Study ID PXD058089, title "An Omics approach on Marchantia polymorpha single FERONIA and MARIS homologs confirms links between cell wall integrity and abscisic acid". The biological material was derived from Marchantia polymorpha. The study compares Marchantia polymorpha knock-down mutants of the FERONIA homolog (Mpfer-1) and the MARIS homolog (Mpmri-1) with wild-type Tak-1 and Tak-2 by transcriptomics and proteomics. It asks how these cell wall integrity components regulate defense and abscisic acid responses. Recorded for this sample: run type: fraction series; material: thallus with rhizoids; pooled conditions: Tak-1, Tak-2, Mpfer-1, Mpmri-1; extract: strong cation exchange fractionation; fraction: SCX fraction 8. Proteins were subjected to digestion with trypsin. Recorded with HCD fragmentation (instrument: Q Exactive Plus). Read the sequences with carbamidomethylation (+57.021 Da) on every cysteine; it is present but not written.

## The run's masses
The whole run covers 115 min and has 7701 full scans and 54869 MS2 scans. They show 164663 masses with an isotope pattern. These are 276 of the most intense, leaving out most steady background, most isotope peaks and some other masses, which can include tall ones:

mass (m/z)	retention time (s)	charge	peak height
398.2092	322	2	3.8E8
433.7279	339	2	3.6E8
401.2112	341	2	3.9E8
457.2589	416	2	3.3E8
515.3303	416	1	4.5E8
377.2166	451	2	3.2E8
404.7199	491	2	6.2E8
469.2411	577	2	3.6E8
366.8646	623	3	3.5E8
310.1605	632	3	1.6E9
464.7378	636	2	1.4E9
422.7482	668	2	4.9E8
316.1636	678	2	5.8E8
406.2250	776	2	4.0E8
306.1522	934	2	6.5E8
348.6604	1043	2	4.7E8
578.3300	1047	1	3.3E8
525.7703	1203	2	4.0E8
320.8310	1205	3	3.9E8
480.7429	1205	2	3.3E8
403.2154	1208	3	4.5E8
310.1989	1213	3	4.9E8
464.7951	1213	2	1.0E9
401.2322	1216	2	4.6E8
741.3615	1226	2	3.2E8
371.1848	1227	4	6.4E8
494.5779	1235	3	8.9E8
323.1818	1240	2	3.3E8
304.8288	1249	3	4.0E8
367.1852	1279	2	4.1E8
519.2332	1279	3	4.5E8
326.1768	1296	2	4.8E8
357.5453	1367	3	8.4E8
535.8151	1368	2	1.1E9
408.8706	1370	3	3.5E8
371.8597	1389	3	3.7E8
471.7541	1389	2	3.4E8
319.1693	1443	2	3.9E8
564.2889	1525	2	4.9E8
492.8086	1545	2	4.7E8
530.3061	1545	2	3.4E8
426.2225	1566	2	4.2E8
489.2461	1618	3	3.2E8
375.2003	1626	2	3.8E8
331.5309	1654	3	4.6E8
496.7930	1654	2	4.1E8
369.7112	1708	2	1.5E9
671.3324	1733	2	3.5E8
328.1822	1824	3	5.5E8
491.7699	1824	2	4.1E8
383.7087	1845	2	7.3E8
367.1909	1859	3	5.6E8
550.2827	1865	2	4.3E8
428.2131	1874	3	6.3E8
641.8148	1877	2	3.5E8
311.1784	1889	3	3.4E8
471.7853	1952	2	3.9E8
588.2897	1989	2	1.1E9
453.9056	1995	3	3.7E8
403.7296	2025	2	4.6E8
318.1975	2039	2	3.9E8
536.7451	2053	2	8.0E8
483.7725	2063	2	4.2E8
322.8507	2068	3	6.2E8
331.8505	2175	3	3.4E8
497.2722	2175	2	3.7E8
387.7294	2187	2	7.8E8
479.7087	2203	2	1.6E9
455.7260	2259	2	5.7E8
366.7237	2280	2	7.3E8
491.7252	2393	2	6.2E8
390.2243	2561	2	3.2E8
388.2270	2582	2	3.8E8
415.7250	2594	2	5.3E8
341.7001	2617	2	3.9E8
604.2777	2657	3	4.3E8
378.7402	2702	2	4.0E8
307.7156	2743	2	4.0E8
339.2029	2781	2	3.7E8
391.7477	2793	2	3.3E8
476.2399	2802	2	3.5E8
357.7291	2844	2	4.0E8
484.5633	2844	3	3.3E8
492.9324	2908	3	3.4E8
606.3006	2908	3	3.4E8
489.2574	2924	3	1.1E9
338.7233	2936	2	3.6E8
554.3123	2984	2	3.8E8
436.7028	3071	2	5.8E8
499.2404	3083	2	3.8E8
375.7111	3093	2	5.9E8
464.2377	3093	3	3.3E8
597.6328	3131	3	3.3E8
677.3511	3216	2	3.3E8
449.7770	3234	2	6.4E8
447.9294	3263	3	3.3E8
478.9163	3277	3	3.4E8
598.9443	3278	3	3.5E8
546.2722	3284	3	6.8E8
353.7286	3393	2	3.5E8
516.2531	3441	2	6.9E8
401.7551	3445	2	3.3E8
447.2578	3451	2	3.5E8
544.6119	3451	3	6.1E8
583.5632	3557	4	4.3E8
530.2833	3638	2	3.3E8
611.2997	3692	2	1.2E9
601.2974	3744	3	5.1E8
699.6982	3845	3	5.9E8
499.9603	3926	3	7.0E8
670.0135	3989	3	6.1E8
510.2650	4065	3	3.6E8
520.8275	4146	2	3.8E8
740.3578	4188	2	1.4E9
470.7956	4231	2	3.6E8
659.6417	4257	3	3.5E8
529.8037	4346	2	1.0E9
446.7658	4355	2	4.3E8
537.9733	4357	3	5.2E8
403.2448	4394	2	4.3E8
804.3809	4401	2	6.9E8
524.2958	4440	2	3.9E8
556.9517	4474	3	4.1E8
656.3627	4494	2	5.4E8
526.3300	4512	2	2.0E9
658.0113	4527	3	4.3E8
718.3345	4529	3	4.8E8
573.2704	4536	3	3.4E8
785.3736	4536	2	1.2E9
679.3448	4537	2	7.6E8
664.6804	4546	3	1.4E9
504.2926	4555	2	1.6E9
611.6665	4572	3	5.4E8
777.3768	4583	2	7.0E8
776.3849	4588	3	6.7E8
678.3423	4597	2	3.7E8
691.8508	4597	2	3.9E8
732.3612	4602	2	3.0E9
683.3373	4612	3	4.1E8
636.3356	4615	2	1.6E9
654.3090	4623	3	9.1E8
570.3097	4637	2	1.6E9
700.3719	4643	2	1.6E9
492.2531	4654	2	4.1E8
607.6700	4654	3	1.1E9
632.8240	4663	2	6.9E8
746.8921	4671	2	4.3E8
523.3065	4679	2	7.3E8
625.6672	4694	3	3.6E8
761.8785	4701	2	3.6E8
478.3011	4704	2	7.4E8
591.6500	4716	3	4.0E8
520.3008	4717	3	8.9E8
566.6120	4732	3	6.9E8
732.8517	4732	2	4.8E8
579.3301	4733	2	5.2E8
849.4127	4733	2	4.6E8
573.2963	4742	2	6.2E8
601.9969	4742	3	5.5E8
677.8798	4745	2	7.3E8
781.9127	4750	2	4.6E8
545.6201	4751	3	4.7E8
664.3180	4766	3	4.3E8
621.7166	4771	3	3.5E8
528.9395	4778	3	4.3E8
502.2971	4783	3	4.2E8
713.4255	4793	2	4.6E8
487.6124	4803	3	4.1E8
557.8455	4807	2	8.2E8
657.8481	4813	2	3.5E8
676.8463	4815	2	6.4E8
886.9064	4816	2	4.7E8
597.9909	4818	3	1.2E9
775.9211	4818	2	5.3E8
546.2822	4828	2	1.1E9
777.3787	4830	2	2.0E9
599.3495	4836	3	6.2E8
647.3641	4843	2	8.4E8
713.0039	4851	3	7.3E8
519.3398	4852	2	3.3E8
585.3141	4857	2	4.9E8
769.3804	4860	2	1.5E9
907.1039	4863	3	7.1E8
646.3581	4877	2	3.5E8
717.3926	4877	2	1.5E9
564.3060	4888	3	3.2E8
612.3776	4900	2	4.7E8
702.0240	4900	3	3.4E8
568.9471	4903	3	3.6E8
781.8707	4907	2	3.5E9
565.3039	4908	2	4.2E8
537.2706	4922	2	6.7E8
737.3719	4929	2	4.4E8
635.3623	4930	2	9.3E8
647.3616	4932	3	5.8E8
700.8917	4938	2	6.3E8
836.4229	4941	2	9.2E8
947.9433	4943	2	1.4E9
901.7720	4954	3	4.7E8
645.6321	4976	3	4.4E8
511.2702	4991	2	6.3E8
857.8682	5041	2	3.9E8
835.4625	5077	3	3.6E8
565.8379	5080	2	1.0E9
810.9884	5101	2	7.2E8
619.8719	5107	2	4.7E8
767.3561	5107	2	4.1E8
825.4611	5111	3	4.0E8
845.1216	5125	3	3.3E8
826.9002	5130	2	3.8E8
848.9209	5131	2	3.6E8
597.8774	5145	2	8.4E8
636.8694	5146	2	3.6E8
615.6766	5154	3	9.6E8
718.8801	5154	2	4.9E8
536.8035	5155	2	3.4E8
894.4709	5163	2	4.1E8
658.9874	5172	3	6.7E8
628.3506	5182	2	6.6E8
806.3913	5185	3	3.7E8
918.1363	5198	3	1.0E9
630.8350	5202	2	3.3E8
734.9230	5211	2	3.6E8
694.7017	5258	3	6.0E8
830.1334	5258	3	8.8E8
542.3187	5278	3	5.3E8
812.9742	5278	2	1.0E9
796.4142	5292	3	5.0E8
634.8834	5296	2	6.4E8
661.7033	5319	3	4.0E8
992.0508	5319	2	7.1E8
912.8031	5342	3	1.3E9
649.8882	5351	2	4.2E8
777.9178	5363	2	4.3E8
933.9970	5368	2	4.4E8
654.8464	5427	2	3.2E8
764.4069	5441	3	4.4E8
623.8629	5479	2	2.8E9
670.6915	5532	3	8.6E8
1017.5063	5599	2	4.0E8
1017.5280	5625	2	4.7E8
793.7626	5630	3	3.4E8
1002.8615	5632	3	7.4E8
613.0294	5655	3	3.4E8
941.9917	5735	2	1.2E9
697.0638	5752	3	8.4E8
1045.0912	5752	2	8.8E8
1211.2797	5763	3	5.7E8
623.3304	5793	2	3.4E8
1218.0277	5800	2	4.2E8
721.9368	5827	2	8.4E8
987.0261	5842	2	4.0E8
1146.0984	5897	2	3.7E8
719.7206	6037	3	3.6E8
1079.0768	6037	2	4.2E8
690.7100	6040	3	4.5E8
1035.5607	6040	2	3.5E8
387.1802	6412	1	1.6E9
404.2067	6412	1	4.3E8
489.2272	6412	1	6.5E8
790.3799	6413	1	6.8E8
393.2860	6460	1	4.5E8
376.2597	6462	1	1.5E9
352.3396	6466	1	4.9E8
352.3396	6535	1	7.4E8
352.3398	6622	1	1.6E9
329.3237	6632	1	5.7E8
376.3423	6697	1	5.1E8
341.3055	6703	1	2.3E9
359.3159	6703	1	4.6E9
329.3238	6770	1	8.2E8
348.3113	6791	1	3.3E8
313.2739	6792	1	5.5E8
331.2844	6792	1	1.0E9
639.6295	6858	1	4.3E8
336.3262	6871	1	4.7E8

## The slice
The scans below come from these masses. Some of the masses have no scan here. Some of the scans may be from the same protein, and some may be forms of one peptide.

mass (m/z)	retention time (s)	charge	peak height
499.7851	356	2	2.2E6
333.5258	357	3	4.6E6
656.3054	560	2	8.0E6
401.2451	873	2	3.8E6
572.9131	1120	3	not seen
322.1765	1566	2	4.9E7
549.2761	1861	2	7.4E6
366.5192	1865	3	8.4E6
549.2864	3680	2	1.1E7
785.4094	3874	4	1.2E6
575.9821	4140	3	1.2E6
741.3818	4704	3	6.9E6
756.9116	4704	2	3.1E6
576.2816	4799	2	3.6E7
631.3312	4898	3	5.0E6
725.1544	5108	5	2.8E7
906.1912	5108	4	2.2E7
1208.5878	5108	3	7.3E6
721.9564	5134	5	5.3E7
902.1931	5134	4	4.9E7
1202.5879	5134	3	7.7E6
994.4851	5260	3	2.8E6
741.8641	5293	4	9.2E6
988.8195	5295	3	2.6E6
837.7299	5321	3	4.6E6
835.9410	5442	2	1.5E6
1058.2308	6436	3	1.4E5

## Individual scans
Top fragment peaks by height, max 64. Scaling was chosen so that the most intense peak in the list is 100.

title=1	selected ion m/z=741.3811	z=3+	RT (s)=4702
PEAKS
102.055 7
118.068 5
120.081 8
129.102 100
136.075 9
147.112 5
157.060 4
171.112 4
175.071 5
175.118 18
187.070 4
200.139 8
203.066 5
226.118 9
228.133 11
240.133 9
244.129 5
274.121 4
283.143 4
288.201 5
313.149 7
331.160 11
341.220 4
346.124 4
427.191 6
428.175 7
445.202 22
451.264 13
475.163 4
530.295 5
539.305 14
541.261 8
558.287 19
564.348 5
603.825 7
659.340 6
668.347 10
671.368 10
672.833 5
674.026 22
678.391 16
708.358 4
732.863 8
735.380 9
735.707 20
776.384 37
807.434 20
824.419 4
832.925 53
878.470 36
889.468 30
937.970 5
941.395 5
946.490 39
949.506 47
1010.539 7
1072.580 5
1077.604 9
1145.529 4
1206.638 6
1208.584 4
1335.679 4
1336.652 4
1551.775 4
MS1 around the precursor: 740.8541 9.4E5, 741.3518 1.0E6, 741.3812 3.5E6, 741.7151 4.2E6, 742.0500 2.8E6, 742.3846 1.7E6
Best match: SDKNILSEEEKAAENIYIR
Chance of being right: 0.99
Close rivals: none found
Protein: Uncharacterized protein (AXG93_949s1020, A0A176W0B5)
Assigned peaks:
175.118 → y1
288.201 → y2
451.264 → y3
564.348 → y4
678.391 → y5
807.434 → y6
878.470 → y7
949.506 → y8
1077.604 → y9
539.305 → y9^2
1206.638 → y10
603.825 → y10^2
1335.679 → y11
668.347 → y11^2
732.863 → y12^2
776.384 → y13^2
832.925 → y14^2
889.468 → y15^2
946.490 → y16^2
1010.539 → y17^2
674.026 → y17^3
203.066 → b2
331.160 → b3
445.202 → b4
558.287 → b5
671.368 → b6
1145.529 → b10
672.833 → b12^2
708.358 → b13^2
530.295 → y9-H2O^2
659.340 → y11-H2O^2
824.419 → y14-NH3^2
937.970 → y16-NH3^2
313.149 → b3-H2O
427.191 → b4-H2O
428.175 → b4-NH3
541.261 → b5-NH3
175.071 → a2
735.380 → prec-H2O^3
735.707 → prec-NH3^3
200.139 → int KA
228.133 → int NI
244.129 → int DK
341.220 → int NIL
346.124 → int SEE
475.163 → int SEEE
102.055 → imm. E
136.075 → imm. Y

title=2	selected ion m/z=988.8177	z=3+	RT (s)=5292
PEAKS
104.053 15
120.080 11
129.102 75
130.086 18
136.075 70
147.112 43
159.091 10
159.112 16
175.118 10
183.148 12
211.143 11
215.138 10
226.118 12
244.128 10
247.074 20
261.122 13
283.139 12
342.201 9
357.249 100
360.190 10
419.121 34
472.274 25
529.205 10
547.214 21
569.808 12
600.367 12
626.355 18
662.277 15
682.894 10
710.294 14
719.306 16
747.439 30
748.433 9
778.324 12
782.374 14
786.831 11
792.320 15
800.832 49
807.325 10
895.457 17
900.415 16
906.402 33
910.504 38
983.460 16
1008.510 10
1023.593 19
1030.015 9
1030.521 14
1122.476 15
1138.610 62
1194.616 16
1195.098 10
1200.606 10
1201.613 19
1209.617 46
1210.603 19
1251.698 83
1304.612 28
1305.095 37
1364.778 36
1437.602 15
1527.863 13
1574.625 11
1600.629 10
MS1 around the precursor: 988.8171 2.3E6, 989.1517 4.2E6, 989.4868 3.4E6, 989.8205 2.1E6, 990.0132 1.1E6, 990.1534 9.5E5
Best match: MDGDKPYVTDNSNYIIDLYFKDPIK
Chance of being right: 0.99
Close rivals: none found
Protein: ribose-5-phosphate isomerase (AXG93_855s1030, A0A176VWL8)
Assigned peaks:
147.112 → y1
357.249 → y3
472.274 → y4
600.367 → y5
747.439 → y6
910.504 → y7
1023.593 → y8
1138.610 → y9
569.808 → y9^2
1251.698 → y10
626.355 → y10^2
1364.778 → y11
682.894 → y11^2
1527.863 → y12
1030.015 → y17^2
1209.617 → y20^2
247.074 → b2
419.121 → b4
547.214 → b5
807.325 → b7
906.402 → b8
1122.476 → b10
662.277 → b12^2
1437.602 → b13
719.306 → b13^2
1600.629 → b14
800.832 → b14^2
1304.612 → b22^2
129.102 → y1-H2O
130.086 → y1-NH3
1200.606 → y20-H2O^2
529.205 → b5-H2O
710.294 → b13-H2O^2
792.320 → b14-NH3^2
183.148 → int PI-CO
211.143 → int PI
244.128 → int DK
261.122 → int PY
342.201 → int IID
360.190 → int PYV
104.053 → imm. M
120.080 → imm. F
136.075 → imm. Y
1030.521 → y17^2 13C

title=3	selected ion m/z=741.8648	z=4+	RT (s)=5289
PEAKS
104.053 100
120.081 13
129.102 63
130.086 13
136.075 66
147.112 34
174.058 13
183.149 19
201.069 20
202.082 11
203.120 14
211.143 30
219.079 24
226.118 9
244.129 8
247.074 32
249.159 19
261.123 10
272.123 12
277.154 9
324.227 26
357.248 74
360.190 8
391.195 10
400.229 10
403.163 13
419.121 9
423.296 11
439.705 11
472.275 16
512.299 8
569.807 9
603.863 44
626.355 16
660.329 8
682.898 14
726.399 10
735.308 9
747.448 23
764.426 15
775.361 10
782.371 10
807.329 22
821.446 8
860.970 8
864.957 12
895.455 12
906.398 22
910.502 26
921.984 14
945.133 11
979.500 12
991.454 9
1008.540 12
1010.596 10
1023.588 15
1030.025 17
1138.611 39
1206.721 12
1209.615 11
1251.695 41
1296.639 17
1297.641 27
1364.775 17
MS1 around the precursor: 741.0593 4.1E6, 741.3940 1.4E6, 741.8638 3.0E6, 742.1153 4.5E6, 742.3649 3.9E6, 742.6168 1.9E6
Same neutral mass as scan 2, at another charge and at about the same time. The peaks in common include scan 2's y9, y9^2, y10, y10^2, y11, y11^2, y17^2 and y20^2.
Best match: MDGDKPYVTDNSNYIIDLYFKDPIK
Chance of being right: 0.99
Close rivals: none found
Protein: ribose-5-phosphate isomerase (AXG93_855s1030, A0A176VWL8)
Assigned peaks:
147.112 → y1
357.248 → y3
472.275 → y4
747.448 → y6
910.502 → y7
1023.588 → y8
512.299 → y8^2
1138.611 → y9
569.807 → y9^2
1251.695 → y10
626.355 → y10^2
1364.775 → y11
682.898 → y11^2
764.426 → y12^2
821.446 → y13^2
864.957 → y14^2
921.984 → y15^2
979.500 → y16^2
1030.025 → y17^2
1209.615 → y20^2
945.133 → y24^3
247.074 → b2
419.121 → b4
807.329 → b7
906.398 → b8
129.102 → y1-H2O
130.086 → y1-NH3
219.079 → a2
183.149 → int PI-CO
202.082 → int NS
211.143 → int PI
244.129 → int DK
249.159 → int YI-CO
261.123 → int PY
277.154 → int YI
360.190 → int PYV
391.195 → int NYI
104.053 → imm. M
120.081 → imm. F
136.075 → imm. Y

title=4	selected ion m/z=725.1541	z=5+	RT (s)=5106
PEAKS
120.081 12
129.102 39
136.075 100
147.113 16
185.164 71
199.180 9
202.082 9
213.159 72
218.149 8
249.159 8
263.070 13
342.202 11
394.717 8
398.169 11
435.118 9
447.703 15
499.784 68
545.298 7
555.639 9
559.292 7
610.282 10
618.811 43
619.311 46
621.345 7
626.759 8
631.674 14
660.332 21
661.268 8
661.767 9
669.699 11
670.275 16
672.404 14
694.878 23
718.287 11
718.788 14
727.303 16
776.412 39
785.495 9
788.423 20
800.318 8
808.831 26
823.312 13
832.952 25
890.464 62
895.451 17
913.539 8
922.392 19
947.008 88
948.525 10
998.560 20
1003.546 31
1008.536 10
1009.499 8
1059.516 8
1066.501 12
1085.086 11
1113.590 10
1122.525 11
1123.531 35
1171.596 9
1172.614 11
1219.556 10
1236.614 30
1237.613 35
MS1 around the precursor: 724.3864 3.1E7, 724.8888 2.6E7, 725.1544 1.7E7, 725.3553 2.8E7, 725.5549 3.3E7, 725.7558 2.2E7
Best match: M[+15.9949]DGDKPYVTDNSNYIIDLYFKDPIKDANAAAK
Chance of being right: 0.99
Close rivals: none found
Protein: ribose-5-phosphate isomerase (AXG93_855s1030, A0A176VWL8)
Assigned peaks:
147.113 → y1
218.149 → y2
545.298 → y6
660.332 → y7
788.423 → y8
394.717 → y8^2
998.560 → y10
499.784 → y10^2
1113.590 → y11
621.345 → y12^2
694.878 → y13^2
776.412 → y14^2
832.952 → y15^2
555.639 → y15^3
890.464 → y16^2
947.008 → y17^2
631.674 → y17^3
1003.546 → y18^2
1085.086 → y19^2
263.070 → b2
435.118 → b4
922.392 → b8
626.759 → b11^2
670.275 → b12^2
727.303 → b13^2
808.831 → b14^2
129.102 → y1-H2O
661.268 → b12-H2O^2
661.767 → b12-NH3^2
718.287 → b13-H2O^2
718.788 → b13-NH3^2
800.318 → b14-NH3^2
202.082 → int NS
342.202 → int IID
120.081 → imm. F
136.075 → imm. Y

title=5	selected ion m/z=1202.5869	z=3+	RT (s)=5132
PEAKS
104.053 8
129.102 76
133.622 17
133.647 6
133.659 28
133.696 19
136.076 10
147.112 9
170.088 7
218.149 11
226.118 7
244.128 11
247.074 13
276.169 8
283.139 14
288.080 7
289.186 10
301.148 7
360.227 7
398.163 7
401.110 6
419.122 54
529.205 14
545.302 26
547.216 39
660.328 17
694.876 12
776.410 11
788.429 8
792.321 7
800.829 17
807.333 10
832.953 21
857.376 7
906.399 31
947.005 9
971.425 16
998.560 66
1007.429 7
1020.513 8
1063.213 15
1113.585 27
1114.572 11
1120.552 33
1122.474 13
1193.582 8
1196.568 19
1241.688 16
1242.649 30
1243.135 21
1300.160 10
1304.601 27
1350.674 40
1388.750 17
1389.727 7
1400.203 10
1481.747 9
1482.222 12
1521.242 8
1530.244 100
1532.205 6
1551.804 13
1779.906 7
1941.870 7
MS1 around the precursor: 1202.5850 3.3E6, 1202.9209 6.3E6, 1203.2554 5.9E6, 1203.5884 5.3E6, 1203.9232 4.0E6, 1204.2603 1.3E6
Compared with scan 4, this peptide measures about 16.00 Da lighter. Recurring here: that scan's y7, y8, y10, y11, y13^2, y14^2, y15^2 and y17^2. Shifted by that mass, divided by the ion's charge: scan 4's b2 to 247.074, b4 to 419.122, b8 to 906.399, b14^2 to 800.829.
Best match: MDGDKPYVTDNSNYIIDLYFKDPIKDANAAAK
Chance of being right: 0.99
Close rivals: none found
Protein: ribose-5-phosphate isomerase (AXG93_855s1030, A0A176VWL8)
Assigned peaks:
147.112 → y1
218.149 → y2
289.186 → y3
360.227 → y4
545.302 → y6
660.328 → y7
788.429 → y8
998.560 → y10
1113.585 → y11
1241.688 → y12
1388.750 → y13
694.876 → y13^2
1551.804 → y14
776.410 → y14^2
832.953 → y15^2
1779.906 → y16
947.005 → y17^2
1242.649 → y22^2
1300.160 → y23^2
1350.674 → y24^2
1400.203 → y25^2
1481.747 → y26^2
247.074 → b2
419.122 → b4
547.216 → b5
807.333 → b7
906.399 → b8
1122.474 → b10
800.829 → b14^2
857.376 → b15^2
1941.870 → b17
971.425 → b17^2
1304.601 → b22^2
129.102 → y1-H2O
401.110 → b4-H2O
529.205 → b5-H2O
792.321 → b14-NH3^2
1196.568 → prec-H2O^3
244.128 → int DK
276.169 → int FK
288.080 → int DGD
301.148 → int GDK
104.053 → imm. M
136.076 → imm. Y

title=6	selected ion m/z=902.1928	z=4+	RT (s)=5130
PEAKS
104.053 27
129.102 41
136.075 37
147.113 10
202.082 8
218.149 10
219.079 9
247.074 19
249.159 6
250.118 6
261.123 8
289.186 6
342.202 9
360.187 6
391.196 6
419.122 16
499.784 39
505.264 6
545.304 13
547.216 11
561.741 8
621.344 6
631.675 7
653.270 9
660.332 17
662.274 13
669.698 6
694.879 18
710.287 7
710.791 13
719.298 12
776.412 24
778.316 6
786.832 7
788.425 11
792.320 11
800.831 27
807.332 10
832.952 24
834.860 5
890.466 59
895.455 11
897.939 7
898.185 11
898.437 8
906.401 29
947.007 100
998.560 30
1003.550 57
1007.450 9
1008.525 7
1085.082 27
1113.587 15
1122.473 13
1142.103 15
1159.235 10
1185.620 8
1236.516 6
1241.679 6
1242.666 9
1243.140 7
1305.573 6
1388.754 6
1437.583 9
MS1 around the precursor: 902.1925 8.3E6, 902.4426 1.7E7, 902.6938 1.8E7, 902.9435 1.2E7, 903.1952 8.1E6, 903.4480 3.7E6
The same neutral mass as scan 5, in a different charge state and at about the same time. The peaks in common include that scan's y10, y11, y12, y13, y13^2, y14^2, y15^2 and y17^2.
Best match: MDGDKPYVTDNSNYIIDLYFKDPIKDANAAAK
Chance of being right: 0.99
Close rivals: none found
Protein: ribose-5-phosphate isomerase (AXG93_855s1030, A0A176VWL8)
Assigned peaks:
147.113 → y1
218.149 → y2
289.186 → y3
545.304 → y6
660.332 → y7
788.425 → y8
998.560 → y10
499.784 → y10^2
1113.587 → y11
1241.679 → y12
621.344 → y12^2
1388.754 → y13
694.879 → y13^2
776.412 → y14^2
832.952 → y15^2
890.466 → y16^2
947.007 → y17^2
631.675 → y17^3
1003.550 → y18^2
1085.082 → y19^2
1142.103 → y20^2
1185.620 → y21^2
247.074 → b2
419.122 → b4
547.216 → b5
807.332 → b7
906.401 → b8
1007.450 → b9
1122.473 → b10
561.741 → b10^2
1236.516 → b11
662.274 → b12^2
1437.583 → b13
719.298 → b13^2
800.831 → b14^2
129.102 → y1-H2O
653.270 → b12-H2O^2
710.287 → b13-H2O^2
710.791 → b13-NH3^2
792.320 → b14-NH3^2
219.079 → a2
897.939 → prec-NH3^4
202.082 → int NS
261.123 → int PY
342.202 → int IID
391.196 → int NYI
505.264 → int YIID
104.053 → imm. M
136.075 → imm. Y
898.185 → prec-NH3^4 13C
898.437 → prec-NH3^4 13C2

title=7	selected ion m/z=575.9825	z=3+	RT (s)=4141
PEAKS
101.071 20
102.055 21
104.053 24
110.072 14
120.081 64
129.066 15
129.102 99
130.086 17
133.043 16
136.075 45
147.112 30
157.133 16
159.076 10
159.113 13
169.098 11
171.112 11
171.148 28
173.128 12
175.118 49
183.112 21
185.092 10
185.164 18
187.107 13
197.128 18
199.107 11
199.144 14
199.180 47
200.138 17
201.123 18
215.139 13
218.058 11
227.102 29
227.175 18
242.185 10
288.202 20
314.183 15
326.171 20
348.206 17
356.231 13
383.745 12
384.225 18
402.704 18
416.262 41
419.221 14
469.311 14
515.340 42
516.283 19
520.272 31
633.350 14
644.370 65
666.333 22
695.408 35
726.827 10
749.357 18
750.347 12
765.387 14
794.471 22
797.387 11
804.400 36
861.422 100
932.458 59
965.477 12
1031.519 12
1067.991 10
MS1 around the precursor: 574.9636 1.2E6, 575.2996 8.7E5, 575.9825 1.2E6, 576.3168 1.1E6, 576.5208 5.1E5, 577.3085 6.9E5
Best match: LKNLPEVAGCEVQLR
Chance of being right: 0.99
Close rivals: none found
Protein: ribose-5-phosphate isomerase (AXG93_855s1030, A0A176VWL8)
Assigned peaks:
175.118 → y1
288.202 → y2
416.262 → y3
644.370 → y5
804.400 → y6
402.704 → y6^2
861.422 → y7
932.458 → y8
1031.519 → y9
242.185 → b2
356.231 → b3
469.311 → b4
695.408 → b6
348.206 → b6^2
794.471 → b7
326.171 → int PEV
101.071 → imm. Q
102.055 → imm. E
133.043 → imm. C(cam)

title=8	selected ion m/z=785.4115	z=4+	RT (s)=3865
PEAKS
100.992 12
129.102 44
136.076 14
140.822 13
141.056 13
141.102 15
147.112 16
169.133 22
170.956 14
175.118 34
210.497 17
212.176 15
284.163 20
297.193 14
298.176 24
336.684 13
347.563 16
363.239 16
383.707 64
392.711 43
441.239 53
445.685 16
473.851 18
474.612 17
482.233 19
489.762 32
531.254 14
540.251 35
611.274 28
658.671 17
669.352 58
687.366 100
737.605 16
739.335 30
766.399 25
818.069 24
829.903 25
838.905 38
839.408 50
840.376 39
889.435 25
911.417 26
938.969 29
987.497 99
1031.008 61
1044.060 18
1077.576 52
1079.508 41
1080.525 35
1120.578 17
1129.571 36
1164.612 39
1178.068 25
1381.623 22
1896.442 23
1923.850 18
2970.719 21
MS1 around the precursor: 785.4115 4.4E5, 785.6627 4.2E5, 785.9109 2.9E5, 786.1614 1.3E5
Best match: KGLTDATPPPVSPVTPAKAETPAATQEGSYR picked at isotope +1
Chance of being right: 0.99
Close rivals: none found
Protein: Uncharacterized protein (AXG93_949s1020, A0A176W0B5)
Assigned peaks:
175.118 → y1
482.233 → y4
611.274 → y5
739.335 → y6
840.376 → y7
911.417 → y8
1079.508 → y10
540.251 → y10^2
838.905 → y16^2
889.435 → y17^2
938.969 → y18^2
987.497 → y19^2
658.671 → y19^3
1031.008 → y20^2
1080.525 → y21^2
687.366 → b7
392.711 → b8^2
441.239 → b9^2
489.762 → b10^2
1077.576 → b11
1164.612 → b12
531.254 → y10-H2O^2
829.903 → y16-H2O^2
1120.578 → y22-NH3^2
141.102 → b3-H2O^2
669.352 → b7-H2O
766.399 → b8-H2O
383.707 → b8-H2O^2
297.193 → int PAK
298.176 → int PVT
136.076 → imm. Y
839.408 → y16^2 13C

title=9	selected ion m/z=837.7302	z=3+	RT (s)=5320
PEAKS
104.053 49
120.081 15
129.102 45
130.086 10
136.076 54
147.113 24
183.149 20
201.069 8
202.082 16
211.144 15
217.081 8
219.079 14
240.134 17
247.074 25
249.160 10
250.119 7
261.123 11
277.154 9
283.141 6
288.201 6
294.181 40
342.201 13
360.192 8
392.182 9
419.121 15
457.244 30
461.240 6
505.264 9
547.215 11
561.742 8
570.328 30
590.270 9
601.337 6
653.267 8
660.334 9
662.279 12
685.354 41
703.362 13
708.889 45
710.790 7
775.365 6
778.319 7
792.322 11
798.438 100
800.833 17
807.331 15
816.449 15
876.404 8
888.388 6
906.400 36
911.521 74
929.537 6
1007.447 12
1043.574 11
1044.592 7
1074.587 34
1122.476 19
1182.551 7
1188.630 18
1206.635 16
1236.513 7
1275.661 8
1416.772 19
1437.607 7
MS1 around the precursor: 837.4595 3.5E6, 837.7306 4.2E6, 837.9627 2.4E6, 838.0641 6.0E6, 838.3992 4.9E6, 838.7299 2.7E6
Relative to scan 3, the neutral mass is about 453.26 Da lighter. Shared peaks include that scan's b2, b4, b7, b8 and y1. Moved by the same mass: scan 3's y6 to 294.181 (y2 here), y7 to 457.244 (y3 here), y8 to 570.328 (y4 here), y9 to 685.354 (y5 here), y10 to 798.438 (y6 here).
Best match: MDGDKPYVTDNSNYIIDLYFK
Chance of being right: 0.99
Close rivals: none found
Protein: ribose-5-phosphate isomerase (AXG93_855s1030, A0A176VWL8)
Assigned peaks:
147.113 → y1
294.181 → y2
457.244 → y3
570.328 → y4
685.354 → y5
798.438 → y6
911.521 → y7
1074.587 → y8
1188.630 → y9
1275.661 → y10
247.074 → b2
419.121 → b4
547.215 → b5
807.331 → b7
906.400 → b8
1007.447 → b9
1122.476 → b10
561.742 → b10^2
1236.513 → b11
662.279 → b12^2
800.833 → b14^2
129.102 → y1-H2O
130.086 → y1-NH3
277.154 → y2-NH3
888.388 → b8-H2O
710.790 → b13-NH3^2
792.322 → b14-NH3^2
219.079 → a2
202.082 → int NS
217.081 → int TD
261.123 → int PY
342.201 → int IID
360.192 → int PYV
392.182 → int DLY
461.240 → int PYVT
505.264 → int YIID
104.053 → imm. M
120.081 → imm. F
136.076 → imm. Y
Likely also present: GTVPLYNLLIEENAK, charge 2, m/z 837.46; its peaks: y6 703.362, y7 816.449, y9 1043.574, y10 1206.635, y12 1416.772

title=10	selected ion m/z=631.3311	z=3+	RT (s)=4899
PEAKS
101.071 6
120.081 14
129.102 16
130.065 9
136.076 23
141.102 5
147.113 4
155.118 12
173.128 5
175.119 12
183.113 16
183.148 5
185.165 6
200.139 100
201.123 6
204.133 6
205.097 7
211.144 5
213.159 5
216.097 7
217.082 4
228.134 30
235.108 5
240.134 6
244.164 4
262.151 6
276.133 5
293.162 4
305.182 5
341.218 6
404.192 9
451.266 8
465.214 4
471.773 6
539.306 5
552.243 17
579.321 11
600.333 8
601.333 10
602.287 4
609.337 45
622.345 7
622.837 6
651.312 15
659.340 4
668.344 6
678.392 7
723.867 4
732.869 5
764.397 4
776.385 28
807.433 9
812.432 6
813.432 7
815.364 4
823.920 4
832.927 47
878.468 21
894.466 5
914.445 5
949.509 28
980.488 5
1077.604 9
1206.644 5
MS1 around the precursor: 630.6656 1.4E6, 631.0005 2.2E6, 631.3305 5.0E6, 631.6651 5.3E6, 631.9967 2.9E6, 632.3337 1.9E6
Compared with scan 1, this peptide measures about 330.15 Da lighter. The peaks in common include that scan's y8, y9, y9^2, y10, y11^2, y12^2, y13^2 and y14^2. Shifted by that mass: scan 1's b5 to 228.134 (b2 here), b6 to 341.218 (b3 here).
Best match: NILSEEEKAAENIYIR
Chance of being right: 0.99
Close rivals: none found
Protein: Uncharacterized protein (AXG93_949s1020, A0A176W0B5)
Assigned peaks:
175.119 → y1
451.266 → y3
678.392 → y5
807.433 → y6
878.468 → y7
949.509 → y8
1077.604 → y9
539.306 → y9^2
1206.644 → y10
668.344 → y11^2
732.869 → y12^2
776.385 → y13^2
832.927 → y14^2
228.134 → b2
341.218 → b3
659.340 → y11-H2O^2
723.867 → y12-H2O^2
823.920 → y14-H2O^2
200.139 → a2
173.128 → int LS-CO
183.113 → int LS-H2O
201.123 → int LS
217.082 → int SE
136.076 → imm. Y

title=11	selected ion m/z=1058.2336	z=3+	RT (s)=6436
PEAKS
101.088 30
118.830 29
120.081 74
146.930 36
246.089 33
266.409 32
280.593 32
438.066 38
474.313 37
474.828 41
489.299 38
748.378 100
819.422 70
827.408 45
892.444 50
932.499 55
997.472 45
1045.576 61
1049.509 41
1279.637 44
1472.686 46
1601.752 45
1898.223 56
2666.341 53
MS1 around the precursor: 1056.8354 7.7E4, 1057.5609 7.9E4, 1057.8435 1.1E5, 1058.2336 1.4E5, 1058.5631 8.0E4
Best match: AISSLEGVVDHGLFLNMATAVIIAGSDGVSVK picked at isotope +2
Chance of being right: 0.60
Close rivals: none found
Protein: ribose-5-phosphate isomerase (AXG93_855s1030, A0A176VWL8), if the peptide is right
Assigned peaks:
489.299 → y5
748.378 → y8
819.422 → y9
932.499 → y10
1045.576 → y11
892.444 → b17^2
120.081 → imm. F

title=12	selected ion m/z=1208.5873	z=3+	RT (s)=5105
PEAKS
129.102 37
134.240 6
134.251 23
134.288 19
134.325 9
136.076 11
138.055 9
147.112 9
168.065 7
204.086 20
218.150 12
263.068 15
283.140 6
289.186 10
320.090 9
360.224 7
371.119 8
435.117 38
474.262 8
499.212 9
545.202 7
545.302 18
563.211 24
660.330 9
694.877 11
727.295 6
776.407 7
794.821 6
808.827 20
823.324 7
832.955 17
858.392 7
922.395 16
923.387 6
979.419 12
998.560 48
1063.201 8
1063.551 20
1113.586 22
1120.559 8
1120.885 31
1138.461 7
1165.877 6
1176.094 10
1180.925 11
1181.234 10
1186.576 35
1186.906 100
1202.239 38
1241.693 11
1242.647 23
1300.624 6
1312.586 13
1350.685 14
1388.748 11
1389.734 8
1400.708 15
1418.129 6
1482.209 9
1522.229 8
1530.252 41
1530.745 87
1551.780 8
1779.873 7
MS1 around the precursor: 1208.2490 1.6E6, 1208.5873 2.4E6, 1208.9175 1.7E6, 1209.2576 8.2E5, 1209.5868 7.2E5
Best match: M[+15.9949]DGDKPYVTDNSNYIIDLYFKDPIKDANAAAK picked at isotope +2
Chance of being right: 0.99
Close rivals: none found
Protein: ribose-5-phosphate isomerase (AXG93_855s1030, A0A176VWL8)
Assigned peaks:
147.112 → y1
218.150 → y2
289.186 → y3
360.224 → y4
474.262 → y5
545.302 → y6
660.330 → y7
998.560 → y10
1113.586 → y11
1241.693 → y12
1388.748 → y13
694.877 → y13^2
776.407 → y14^2
832.955 → y15^2
1242.647 → y22^2
1350.685 → y24^2
1530.252 → y27^2
1120.559 → y30^3
263.068 → b2
320.090 → b3
435.117 → b4
563.211 → b5
823.324 → b7
922.395 → b8
1138.461 → b10
727.295 → b13^2
808.827 → b14^2
979.419 → b17^2
1312.586 → b22^2
129.102 → y1-H2O
371.119 → b4-CH4SO
499.212 → b5-CH4SO
545.202 → b5-H2O
858.392 → b8-CH4SO
1186.576 → prec-CH4SO^3
1202.239 → prec-NH3^3
136.076 → imm. Y
1120.885 → y30^3 13C
1186.906 → prec-CH4SO^3 13C
1530.745 → y27^2 13C

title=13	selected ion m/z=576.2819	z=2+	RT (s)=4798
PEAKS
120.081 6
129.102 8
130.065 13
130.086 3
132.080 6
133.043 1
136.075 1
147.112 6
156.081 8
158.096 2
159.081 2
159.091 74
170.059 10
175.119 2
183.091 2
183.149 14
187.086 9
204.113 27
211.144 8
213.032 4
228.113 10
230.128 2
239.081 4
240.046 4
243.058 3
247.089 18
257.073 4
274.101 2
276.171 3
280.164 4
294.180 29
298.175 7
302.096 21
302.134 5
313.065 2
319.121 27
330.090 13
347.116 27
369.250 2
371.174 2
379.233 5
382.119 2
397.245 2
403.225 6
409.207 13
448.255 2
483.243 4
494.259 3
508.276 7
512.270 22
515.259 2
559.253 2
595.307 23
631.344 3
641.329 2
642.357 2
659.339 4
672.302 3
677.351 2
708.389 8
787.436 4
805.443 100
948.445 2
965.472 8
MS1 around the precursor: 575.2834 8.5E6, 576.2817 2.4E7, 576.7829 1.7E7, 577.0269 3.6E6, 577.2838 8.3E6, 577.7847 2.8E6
Best match: WCPISVDFK
Chance of being right: 0.99
Close rivals: none found
Protein: Glucan endo-1,3-beta-D-glucosidase (AXG93_1772s1050, A0A176WIF0)
Assigned peaks:
147.112 → y1
294.180 → y2
409.207 → y3
508.276 → y4
595.307 → y5
708.389 → y6
805.443 → y7
403.225 → y7^2
965.472 → y8
483.243 → y8^2
347.116 → b2
129.102 → y1-H2O
130.086 → y1-NH3
276.171 → y2-H2O
787.436 → y7-H2O
948.445 → y8-NH3
319.121 → a2
183.149 → int PI-CO
211.144 → int PI
280.164 → int PIS-H2O
298.175 → int PIS
302.134 → int SVD
371.174 → int CPI
397.245 → int PISV
512.270 → int PISVD
659.339 → int PISVDF
120.081 → imm. F
133.043 → imm. C(cam)
159.091 → imm. W

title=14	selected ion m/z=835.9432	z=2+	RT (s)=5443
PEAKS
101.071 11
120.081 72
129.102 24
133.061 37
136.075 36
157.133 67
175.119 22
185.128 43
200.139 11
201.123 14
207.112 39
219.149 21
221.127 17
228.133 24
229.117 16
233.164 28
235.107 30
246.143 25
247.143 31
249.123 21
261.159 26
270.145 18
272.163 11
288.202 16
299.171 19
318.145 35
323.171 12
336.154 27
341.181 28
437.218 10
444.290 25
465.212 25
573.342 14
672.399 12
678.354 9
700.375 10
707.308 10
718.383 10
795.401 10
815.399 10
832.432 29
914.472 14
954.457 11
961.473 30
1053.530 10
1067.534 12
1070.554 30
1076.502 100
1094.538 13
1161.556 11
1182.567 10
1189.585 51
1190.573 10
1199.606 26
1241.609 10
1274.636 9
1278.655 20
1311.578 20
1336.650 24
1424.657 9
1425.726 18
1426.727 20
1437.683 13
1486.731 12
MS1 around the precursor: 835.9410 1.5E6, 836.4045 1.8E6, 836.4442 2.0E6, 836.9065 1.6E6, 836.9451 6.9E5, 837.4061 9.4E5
Best match: AISSLEGVVDHGLFLN
Chance of being right: 0.99
Close rivals: none found
Protein: ribose-5-phosphate isomerase (AXG93_855s1030, A0A176VWL8)
Assigned peaks:
133.061 → y1
246.143 → y2
700.375 → y6
815.399 → y7
914.472 → y8
1070.554 → y10
1199.606 → y11
1486.731 → y14
185.128 → b2
272.163 → b3
1278.655 → b13
1425.726 → b14
228.133 → y2-H2O
229.117 → y2-NH3
1053.530 → y10-NH3
1182.567 → y11-NH3
341.181 → b4-H2O
157.133 → a2
120.081 → imm. F
1426.727 → b14 13C

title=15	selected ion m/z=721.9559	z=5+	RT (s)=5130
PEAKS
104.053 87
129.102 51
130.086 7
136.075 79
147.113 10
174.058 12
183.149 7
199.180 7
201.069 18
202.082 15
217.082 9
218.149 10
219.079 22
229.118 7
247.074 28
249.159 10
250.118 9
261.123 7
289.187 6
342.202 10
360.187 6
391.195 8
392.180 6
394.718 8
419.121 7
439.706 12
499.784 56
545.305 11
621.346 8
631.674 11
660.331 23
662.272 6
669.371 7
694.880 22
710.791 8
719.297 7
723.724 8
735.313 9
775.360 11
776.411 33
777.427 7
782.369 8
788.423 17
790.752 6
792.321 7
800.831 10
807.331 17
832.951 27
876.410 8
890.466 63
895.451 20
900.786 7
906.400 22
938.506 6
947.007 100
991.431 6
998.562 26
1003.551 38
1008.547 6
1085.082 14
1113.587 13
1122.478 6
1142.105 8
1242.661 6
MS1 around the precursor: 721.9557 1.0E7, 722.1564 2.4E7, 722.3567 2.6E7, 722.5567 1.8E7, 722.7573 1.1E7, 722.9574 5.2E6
Same neutral mass as scan 6, in a different charge state and at about the same time. Shared peaks include scan 6's y14^2, y15^2, y16^2, y17^2, y17^3, y18^2, y19^2 and y20^2.
Best match: MDGDKPYVTDNSNYIIDLYFKDPIKDANAAAK
Chance of being right: 0.99
Close rivals: none found
Protein: ribose-5-phosphate isomerase (AXG93_855s1030, A0A176VWL8)
Assigned peaks:
147.113 → y1
218.149 → y2
289.187 → y3
545.305 → y6
660.331 → y7
788.423 → y8
394.718 → y8^2
998.562 → y10
499.784 → y10^2
1113.587 → y11
621.346 → y12^2
694.880 → y13^2
776.411 → y14^2
832.951 → y15^2
890.466 → y16^2
947.007 → y17^2
631.674 → y17^3
1003.551 → y18^2
669.371 → y18^3
1085.082 → y19^2
723.724 → y19^3
1142.105 → y20^2
790.752 → y21^3
900.786 → y24^3
247.074 → b2
419.121 → b4
807.331 → b7
906.400 → b8
1122.478 → b10
719.297 → b13^2
800.831 → b14^2
129.102 → y1-H2O
130.086 → y1-NH3
710.791 → b13-NH3^2
792.321 → b14-NH3^2
219.079 → a2
202.082 → int NS
217.082 → int TD
229.118 → int ID
261.123 → int PY
342.202 → int IID
391.195 → int NYI
392.180 → int DLY
104.053 → imm. M
136.075 → imm. Y

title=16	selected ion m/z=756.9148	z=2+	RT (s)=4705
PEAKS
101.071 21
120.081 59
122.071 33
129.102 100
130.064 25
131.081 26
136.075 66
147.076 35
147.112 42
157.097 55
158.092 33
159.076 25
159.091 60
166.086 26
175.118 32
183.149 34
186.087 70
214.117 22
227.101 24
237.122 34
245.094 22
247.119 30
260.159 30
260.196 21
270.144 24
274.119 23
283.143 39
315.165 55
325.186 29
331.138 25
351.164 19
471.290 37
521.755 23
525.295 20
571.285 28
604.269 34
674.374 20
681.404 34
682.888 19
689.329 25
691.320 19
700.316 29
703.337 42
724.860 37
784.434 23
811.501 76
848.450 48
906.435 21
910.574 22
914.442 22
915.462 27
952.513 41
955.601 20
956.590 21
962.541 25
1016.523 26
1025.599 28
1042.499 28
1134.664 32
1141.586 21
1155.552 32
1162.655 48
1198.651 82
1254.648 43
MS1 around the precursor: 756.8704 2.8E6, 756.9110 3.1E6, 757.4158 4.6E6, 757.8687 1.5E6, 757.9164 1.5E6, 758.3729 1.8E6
Best match: GVGTPLRPSSPINAF
Chance of being right: 0.99
Close rivals: none found
Protein: Glucan endo-1,3-beta-D-glucosidase (AXG93_1772s1050, A0A176WIF0)
Assigned peaks:
166.086 → y1
237.122 → y2
351.164 → y3
1198.651 → y11
157.097 → b2
214.117 → b3
315.165 → b4
525.295 → b6
681.404 → b7
952.513 → b10
1162.655 → b12
674.374 → b14^2
848.450 → b9-NH3
129.102 → a2
1134.664 → a12
325.186 → int PIN
120.081 → imm. F

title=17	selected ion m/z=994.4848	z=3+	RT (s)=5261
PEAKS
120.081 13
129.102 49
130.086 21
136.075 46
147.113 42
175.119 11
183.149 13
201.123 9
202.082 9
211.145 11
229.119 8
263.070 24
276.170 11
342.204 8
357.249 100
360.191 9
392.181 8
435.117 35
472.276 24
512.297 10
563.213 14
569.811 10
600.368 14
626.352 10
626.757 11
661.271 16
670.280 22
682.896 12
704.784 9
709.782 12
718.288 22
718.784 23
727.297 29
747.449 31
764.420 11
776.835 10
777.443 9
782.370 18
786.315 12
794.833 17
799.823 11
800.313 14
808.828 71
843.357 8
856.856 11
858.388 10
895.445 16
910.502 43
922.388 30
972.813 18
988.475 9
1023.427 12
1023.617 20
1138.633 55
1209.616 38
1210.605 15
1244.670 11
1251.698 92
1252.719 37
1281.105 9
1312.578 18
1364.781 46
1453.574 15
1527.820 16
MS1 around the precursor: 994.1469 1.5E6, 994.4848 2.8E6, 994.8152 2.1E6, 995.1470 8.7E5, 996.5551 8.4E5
Best match: M[+15.9949]DGDKPYVTDNSNYIIDLYFKDPIK picked at isotope +1
Chance of being right: 0.99
Close rivals: none found
Protein: ribose-5-phosphate isomerase (AXG93_855s1030, A0A176VWL8)
Assigned peaks:
147.113 → y1
357.249 → y3
472.276 → y4
600.368 → y5
910.502 → y7
512.297 → y8^2
569.811 → y9^2
1251.698 → y10
626.352 → y10^2
1364.781 → y11
682.896 → y11^2
764.420 → y12^2
1209.616 → y20^2
263.070 → b2
435.117 → b4
563.213 → b5
922.388 → b8
626.757 → b11^2
670.280 → b12^2
1453.574 → b13
727.297 → b13^2
808.828 → b14^2
129.102 → y1-H2O
130.086 → y1-NH3
661.271 → b12-H2O^2
718.288 → b13-H2O^2
718.784 → b13-NH3^2
799.823 → b14-H2O^2
800.313 → b14-NH3^2
856.856 → b15-NH3^2
972.813 → prec-CH4SO^3
988.475 → prec-NH3^3
183.149 → int PI-CO
201.123 → int VT
202.082 → int NS
211.145 → int PI
229.119 → int ID
276.170 → int FK
342.204 → int IID
360.191 → int PYV
392.181 → int DLY
120.081 → imm. F
136.075 → imm. Y

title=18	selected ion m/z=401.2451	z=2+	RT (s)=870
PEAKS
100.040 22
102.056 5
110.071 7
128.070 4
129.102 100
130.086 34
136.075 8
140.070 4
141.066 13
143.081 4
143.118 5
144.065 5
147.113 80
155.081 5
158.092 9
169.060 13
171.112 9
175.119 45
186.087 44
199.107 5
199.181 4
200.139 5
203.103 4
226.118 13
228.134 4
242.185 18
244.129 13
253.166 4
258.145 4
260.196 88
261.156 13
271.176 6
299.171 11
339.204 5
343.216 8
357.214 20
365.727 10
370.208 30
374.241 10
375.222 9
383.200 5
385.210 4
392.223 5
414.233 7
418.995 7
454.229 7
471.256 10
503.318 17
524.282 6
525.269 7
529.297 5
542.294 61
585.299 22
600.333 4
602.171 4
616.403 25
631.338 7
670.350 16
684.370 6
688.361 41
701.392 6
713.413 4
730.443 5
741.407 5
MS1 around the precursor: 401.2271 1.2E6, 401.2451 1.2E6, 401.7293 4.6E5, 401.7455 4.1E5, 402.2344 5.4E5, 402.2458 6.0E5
Best match: ANLKDIK
Chance of being right: 0.99
Close rivals: none found
Protein: Glucan endo-1,3-beta-D-glucosidase (AXG93_1772s1050, A0A176WIF0)
Assigned peaks:
147.113 → y1
260.196 → y2
375.222 → y3
503.318 → y4
616.403 → y5
730.443 → y6
365.727 → y6^2
186.087 → b2
299.171 → b3
542.294 → b5
129.102 → y1-H2O
130.086 → y1-NH3
242.185 → y2-H2O
357.214 → y3-H2O
713.413 → y6-NH3
169.060 → b2-NH3
524.282 → b5-H2O
525.269 → b5-NH3
158.092 → a2
271.176 → a3
200.139 → int NL-CO
228.134 → int NL
244.129 → int KD
471.256 → int NLKD

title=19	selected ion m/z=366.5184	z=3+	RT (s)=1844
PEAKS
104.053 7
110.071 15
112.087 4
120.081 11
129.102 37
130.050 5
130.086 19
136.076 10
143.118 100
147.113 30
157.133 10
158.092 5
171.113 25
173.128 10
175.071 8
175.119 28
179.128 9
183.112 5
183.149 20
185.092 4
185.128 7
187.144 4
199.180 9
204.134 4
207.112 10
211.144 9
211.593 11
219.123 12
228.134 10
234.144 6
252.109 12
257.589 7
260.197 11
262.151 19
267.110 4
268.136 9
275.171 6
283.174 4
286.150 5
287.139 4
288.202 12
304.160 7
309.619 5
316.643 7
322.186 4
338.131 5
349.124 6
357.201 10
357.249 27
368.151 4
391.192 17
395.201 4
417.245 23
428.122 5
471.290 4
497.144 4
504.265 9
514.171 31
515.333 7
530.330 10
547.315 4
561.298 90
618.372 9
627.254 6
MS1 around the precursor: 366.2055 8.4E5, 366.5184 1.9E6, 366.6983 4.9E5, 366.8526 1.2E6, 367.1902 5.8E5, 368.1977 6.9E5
Best match: NHDM[+15.9949]LNPLK
Chance of being right: 0.99
Close rivals: none found
Protein: Isochorismatase-like domain-containing protein (AXG93_638s1050, A0A176W514)
Assigned peaks:
147.113 → y1
260.197 → y2
357.249 → y3
179.128 → y3^2
471.290 → y4
252.109 → b2
514.171 → b4
257.589 → b4^2
627.254 → b5
129.102 → y1-H2O
130.086 → y1-NH3
349.124 → b3-H2O
497.144 → b4-NH3
104.053 → imm. M
110.071 → imm. H

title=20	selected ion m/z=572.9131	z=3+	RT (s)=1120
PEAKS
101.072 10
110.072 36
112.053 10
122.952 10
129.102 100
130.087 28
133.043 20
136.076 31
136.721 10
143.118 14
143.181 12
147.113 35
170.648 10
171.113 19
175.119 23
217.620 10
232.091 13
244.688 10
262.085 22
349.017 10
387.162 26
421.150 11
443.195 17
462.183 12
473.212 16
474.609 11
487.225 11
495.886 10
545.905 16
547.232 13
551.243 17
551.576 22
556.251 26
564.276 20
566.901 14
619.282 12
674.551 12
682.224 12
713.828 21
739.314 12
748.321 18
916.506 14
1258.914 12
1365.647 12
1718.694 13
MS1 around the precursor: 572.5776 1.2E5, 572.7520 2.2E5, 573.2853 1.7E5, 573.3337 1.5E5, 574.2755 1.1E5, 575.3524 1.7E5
Best match: unidentified

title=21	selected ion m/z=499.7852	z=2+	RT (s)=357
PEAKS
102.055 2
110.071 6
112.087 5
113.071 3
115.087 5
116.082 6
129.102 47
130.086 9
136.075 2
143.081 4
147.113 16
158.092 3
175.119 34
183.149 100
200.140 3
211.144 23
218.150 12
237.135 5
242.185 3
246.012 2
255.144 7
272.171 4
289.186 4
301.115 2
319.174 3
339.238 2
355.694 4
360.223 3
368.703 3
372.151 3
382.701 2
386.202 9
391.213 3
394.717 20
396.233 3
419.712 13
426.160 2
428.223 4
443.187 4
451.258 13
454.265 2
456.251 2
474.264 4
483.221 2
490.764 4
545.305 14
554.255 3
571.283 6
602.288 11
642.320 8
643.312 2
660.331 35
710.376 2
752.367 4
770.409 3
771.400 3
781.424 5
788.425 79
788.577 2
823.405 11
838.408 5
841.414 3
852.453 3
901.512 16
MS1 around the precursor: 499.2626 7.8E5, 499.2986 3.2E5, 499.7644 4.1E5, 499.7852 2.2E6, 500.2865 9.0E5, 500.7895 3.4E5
Compared with scan 5, this peptide measures about 2607.18 Da lighter. The peaks in common include scan 5's y1, y2, y3, y4, y6, y7 and y8.
Best match: PIKDANAAAK
Chance of being right: 0.99
Close rivals: none found
Protein: ribose-5-phosphate isomerase (AXG93_855s1030, A0A176VWL8)
Assigned peaks:
147.113 → y1
218.150 → y2
289.186 → y3
360.223 → y4
474.264 → y5
545.305 → y6
660.331 → y7
788.425 → y8
394.717 → y8^2
901.512 → y9
451.258 → y9^2
211.144 → b2
339.238 → b3
454.265 → b4
710.376 → b7
355.694 → b7^2
781.424 → b8
391.213 → b8^2
852.453 → b9
129.102 → y1-H2O
130.086 → y1-NH3
200.140 → y2-H2O
642.320 → y7-H2O
770.409 → y8-H2O
771.400 → y8-NH3
386.202 → y8-NH3^2
382.701 → b8-NH3^2
183.149 → a2
115.087 → int AA-CO
143.081 → int AA
242.185 → int IK
301.115 → int DAN
372.151 → int DANA

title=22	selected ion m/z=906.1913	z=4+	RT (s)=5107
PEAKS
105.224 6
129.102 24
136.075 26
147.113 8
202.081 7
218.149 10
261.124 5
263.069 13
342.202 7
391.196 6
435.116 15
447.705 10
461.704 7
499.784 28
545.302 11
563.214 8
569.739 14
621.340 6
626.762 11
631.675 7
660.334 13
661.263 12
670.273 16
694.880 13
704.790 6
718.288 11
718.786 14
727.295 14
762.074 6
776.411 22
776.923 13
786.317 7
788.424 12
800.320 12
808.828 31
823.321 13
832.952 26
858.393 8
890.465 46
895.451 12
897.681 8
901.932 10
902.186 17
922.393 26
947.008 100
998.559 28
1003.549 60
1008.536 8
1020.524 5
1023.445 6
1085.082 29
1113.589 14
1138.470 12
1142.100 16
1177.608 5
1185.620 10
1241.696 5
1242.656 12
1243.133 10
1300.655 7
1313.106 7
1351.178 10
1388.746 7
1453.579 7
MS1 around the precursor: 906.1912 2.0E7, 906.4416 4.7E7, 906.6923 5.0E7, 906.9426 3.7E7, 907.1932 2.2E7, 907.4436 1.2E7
The same neutral mass as scan 4, in a different charge state and at about the same time. The peaks in common include that scan's y13^2, y14^2, y15^2, y16^2, y17^2, y17^3, y18^2 and y19^2.
Best match: M[+15.9949]DGDKPYVTDNSNYIIDLYFKDPIKDANAAAK
Chance of being right: 0.99
Close rivals: none found
Protein: ribose-5-phosphate isomerase (AXG93_855s1030, A0A176VWL8)
Assigned peaks:
147.113 → y1
218.149 → y2
545.302 → y6
660.334 → y7
788.424 → y8
998.559 → y10
499.784 → y10^2
1113.589 → y11
621.340 → y12^2
1388.746 → y13
694.880 → y13^2
776.411 → y14^2
832.952 → y15^2
890.465 → y16^2
947.008 → y17^2
631.675 → y17^3
1003.549 → y18^2
1085.082 → y19^2
1142.100 → y20^2
1185.620 → y21^2
1020.524 → y27^3
263.069 → b2
435.116 → b4
563.214 → b5
823.321 → b7
922.393 → b8
461.704 → b8^2
1023.445 → b9
1138.470 → b10
569.739 → b10^2
626.762 → b11^2
670.273 → b12^2
1453.579 → b13
727.295 → b13^2
808.828 → b14^2
129.102 → y1-H2O
858.393 → b8-CH4SO
661.263 → b12-H2O^2
718.288 → b13-H2O^2
718.786 → b13-NH3^2
800.320 → b14-NH3^2
901.932 → prec-NH3^4
202.081 → int NS
261.124 → int PY
342.202 → int IID
391.196 → int NYI
136.075 → imm. Y
902.186 → prec-NH3^4 13C

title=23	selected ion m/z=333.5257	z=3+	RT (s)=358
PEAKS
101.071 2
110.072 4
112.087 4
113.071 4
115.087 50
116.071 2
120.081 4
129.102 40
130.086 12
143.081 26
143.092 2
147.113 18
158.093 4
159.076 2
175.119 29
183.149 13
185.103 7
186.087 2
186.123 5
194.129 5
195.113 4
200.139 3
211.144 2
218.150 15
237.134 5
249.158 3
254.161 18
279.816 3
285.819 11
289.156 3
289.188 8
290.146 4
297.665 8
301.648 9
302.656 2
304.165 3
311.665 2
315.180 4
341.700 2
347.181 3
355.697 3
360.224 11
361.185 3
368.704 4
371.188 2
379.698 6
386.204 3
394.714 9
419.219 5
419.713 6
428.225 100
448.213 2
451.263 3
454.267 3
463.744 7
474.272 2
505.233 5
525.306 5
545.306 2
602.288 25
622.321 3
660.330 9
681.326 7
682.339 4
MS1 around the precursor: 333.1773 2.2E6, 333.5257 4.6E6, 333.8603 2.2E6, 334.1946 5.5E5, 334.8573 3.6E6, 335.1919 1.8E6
The same neutral mass as scan 21, at another charge and at about the same time. Shared peaks include scan 21's y2, y3, y4, y5, y6, y7, y8^2 and y9^2.
Best match: PIKDANAAAK
Chance of being right: 0.99
Close rivals: none found
Protein: ribose-5-phosphate isomerase (AXG93_855s1030, A0A176VWL8)
Assigned peaks:
147.113 → y1
218.150 → y2
289.188 → y3
360.224 → y4
474.272 → y5
545.306 → y6
660.330 → y7
394.714 → y8^2
451.263 → y9^2
211.144 → b2
454.267 → b4
525.306 → b5
355.697 → b7^2
129.102 → y1-H2O
130.086 → y1-NH3
200.139 → y2-H2O
386.204 → y8-NH3^2
622.321 → b6-NH3
311.665 → b6-NH3^2
347.181 → b7-NH3^2
183.149 → a2

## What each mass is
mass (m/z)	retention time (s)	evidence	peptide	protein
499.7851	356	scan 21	PIKDANAAAK	ribose-5-phosphate isomerase (A0A176VWL8)
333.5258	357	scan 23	PIKDANAAAK	ribose-5-phosphate isomerase (A0A176VWL8)
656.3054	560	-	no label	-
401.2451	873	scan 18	ANLKDIK	Glucan endo-1,3-beta-D-glucosidase (A0A176WIF0)
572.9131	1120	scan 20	no label	-
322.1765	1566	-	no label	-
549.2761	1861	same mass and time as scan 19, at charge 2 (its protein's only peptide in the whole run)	NHDM[+15.9949]LNPLK	Isochorismatase-like domain-containing protein (A0A176W514) (rests on one peptide)
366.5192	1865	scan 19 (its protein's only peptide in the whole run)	NHDM[+15.9949]LNPLK	Isochorismatase-like domain-containing protein (A0A176W514) (rests on one peptide)
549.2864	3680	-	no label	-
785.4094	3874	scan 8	KGLTDATPPPVSPVTPAKAETPAATQEGSYR picked at isotope +1	Uncharacterized protein (A0A176W0B5)
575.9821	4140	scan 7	LKNLPEVAGCEVQLR	ribose-5-phosphate isomerase (A0A176VWL8)
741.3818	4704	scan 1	SDKNILSEEEKAAENIYIR	Uncharacterized protein (A0A176W0B5)
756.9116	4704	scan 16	GVGTPLRPSSPINAF	Glucan endo-1,3-beta-D-glucosidase (A0A176WIF0)
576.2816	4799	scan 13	WCPISVDFK	Glucan endo-1,3-beta-D-glucosidase (A0A176WIF0)
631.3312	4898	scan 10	NILSEEEKAAENIYIR	Uncharacterized protein (A0A176W0B5)
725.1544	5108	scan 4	M[+15.9949]DGDKPYVTDNSNYIIDLYFKDPIKDANAAAK	ribose-5-phosphate isomerase (A0A176VWL8)
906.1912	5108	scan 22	M[+15.9949]DGDKPYVTDNSNYIIDLYFKDPIKDANAAAK	ribose-5-phosphate isomerase (A0A176VWL8)
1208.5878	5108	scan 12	M[+15.9949]DGDKPYVTDNSNYIIDLYFKDPIKDANAAAK picked at isotope +2	ribose-5-phosphate isomerase (A0A176VWL8)
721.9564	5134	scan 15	MDGDKPYVTDNSNYIIDLYFKDPIKDANAAAK	ribose-5-phosphate isomerase (A0A176VWL8)
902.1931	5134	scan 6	MDGDKPYVTDNSNYIIDLYFKDPIKDANAAAK	ribose-5-phosphate isomerase (A0A176VWL8)
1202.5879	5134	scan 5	MDGDKPYVTDNSNYIIDLYFKDPIKDANAAAK	ribose-5-phosphate isomerase (A0A176VWL8)
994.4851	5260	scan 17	M[+15.9949]DGDKPYVTDNSNYIIDLYFKDPIK picked at isotope +1	ribose-5-phosphate isomerase (A0A176VWL8)
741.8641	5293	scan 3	MDGDKPYVTDNSNYIIDLYFKDPIK	ribose-5-phosphate isomerase (A0A176VWL8)
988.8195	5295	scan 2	MDGDKPYVTDNSNYIIDLYFKDPIK	ribose-5-phosphate isomerase (A0A176VWL8)
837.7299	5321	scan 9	MDGDKPYVTDNSNYIIDLYFK	ribose-5-phosphate isomerase (A0A176VWL8)
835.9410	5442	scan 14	AISSLEGVVDHGLFLN	ribose-5-phosphate isomerase (A0A176VWL8)
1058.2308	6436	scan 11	AISSLEGVVDHGLFLNMATAVIIAGSDGVSVK picked at isotope +2 (uncertain)	ribose-5-phosphate isomerase (A0A176VWL8), if the peptide is right

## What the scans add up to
- Scans 1, 8 and 10: 3 peptides of Uncharacterized protein (AXG93_949s1020, A0A176W0B5). These scans cover residues 30-48 and 98-128 of its 157 residues.
- Scans 2, 3, 4, 5, 6, 7, 9, 12, 14, 15, 17, 21, 22 and 23: 6 peptides of ribose-5-phosphate isomerase (AXG93_855s1030, A0A176VWL8). These scans cover residues 224-286 of its 307 residues. Scan 11 may belong here too.
- Scans 13, 16 and 18: 3 peptides of Glucan endo-1,3-beta-D-glucosidase (AXG93_1772s1050, A0A176WIF0). These scans cover residues 167-173, 244-252 and 316-330 of its 386 residues.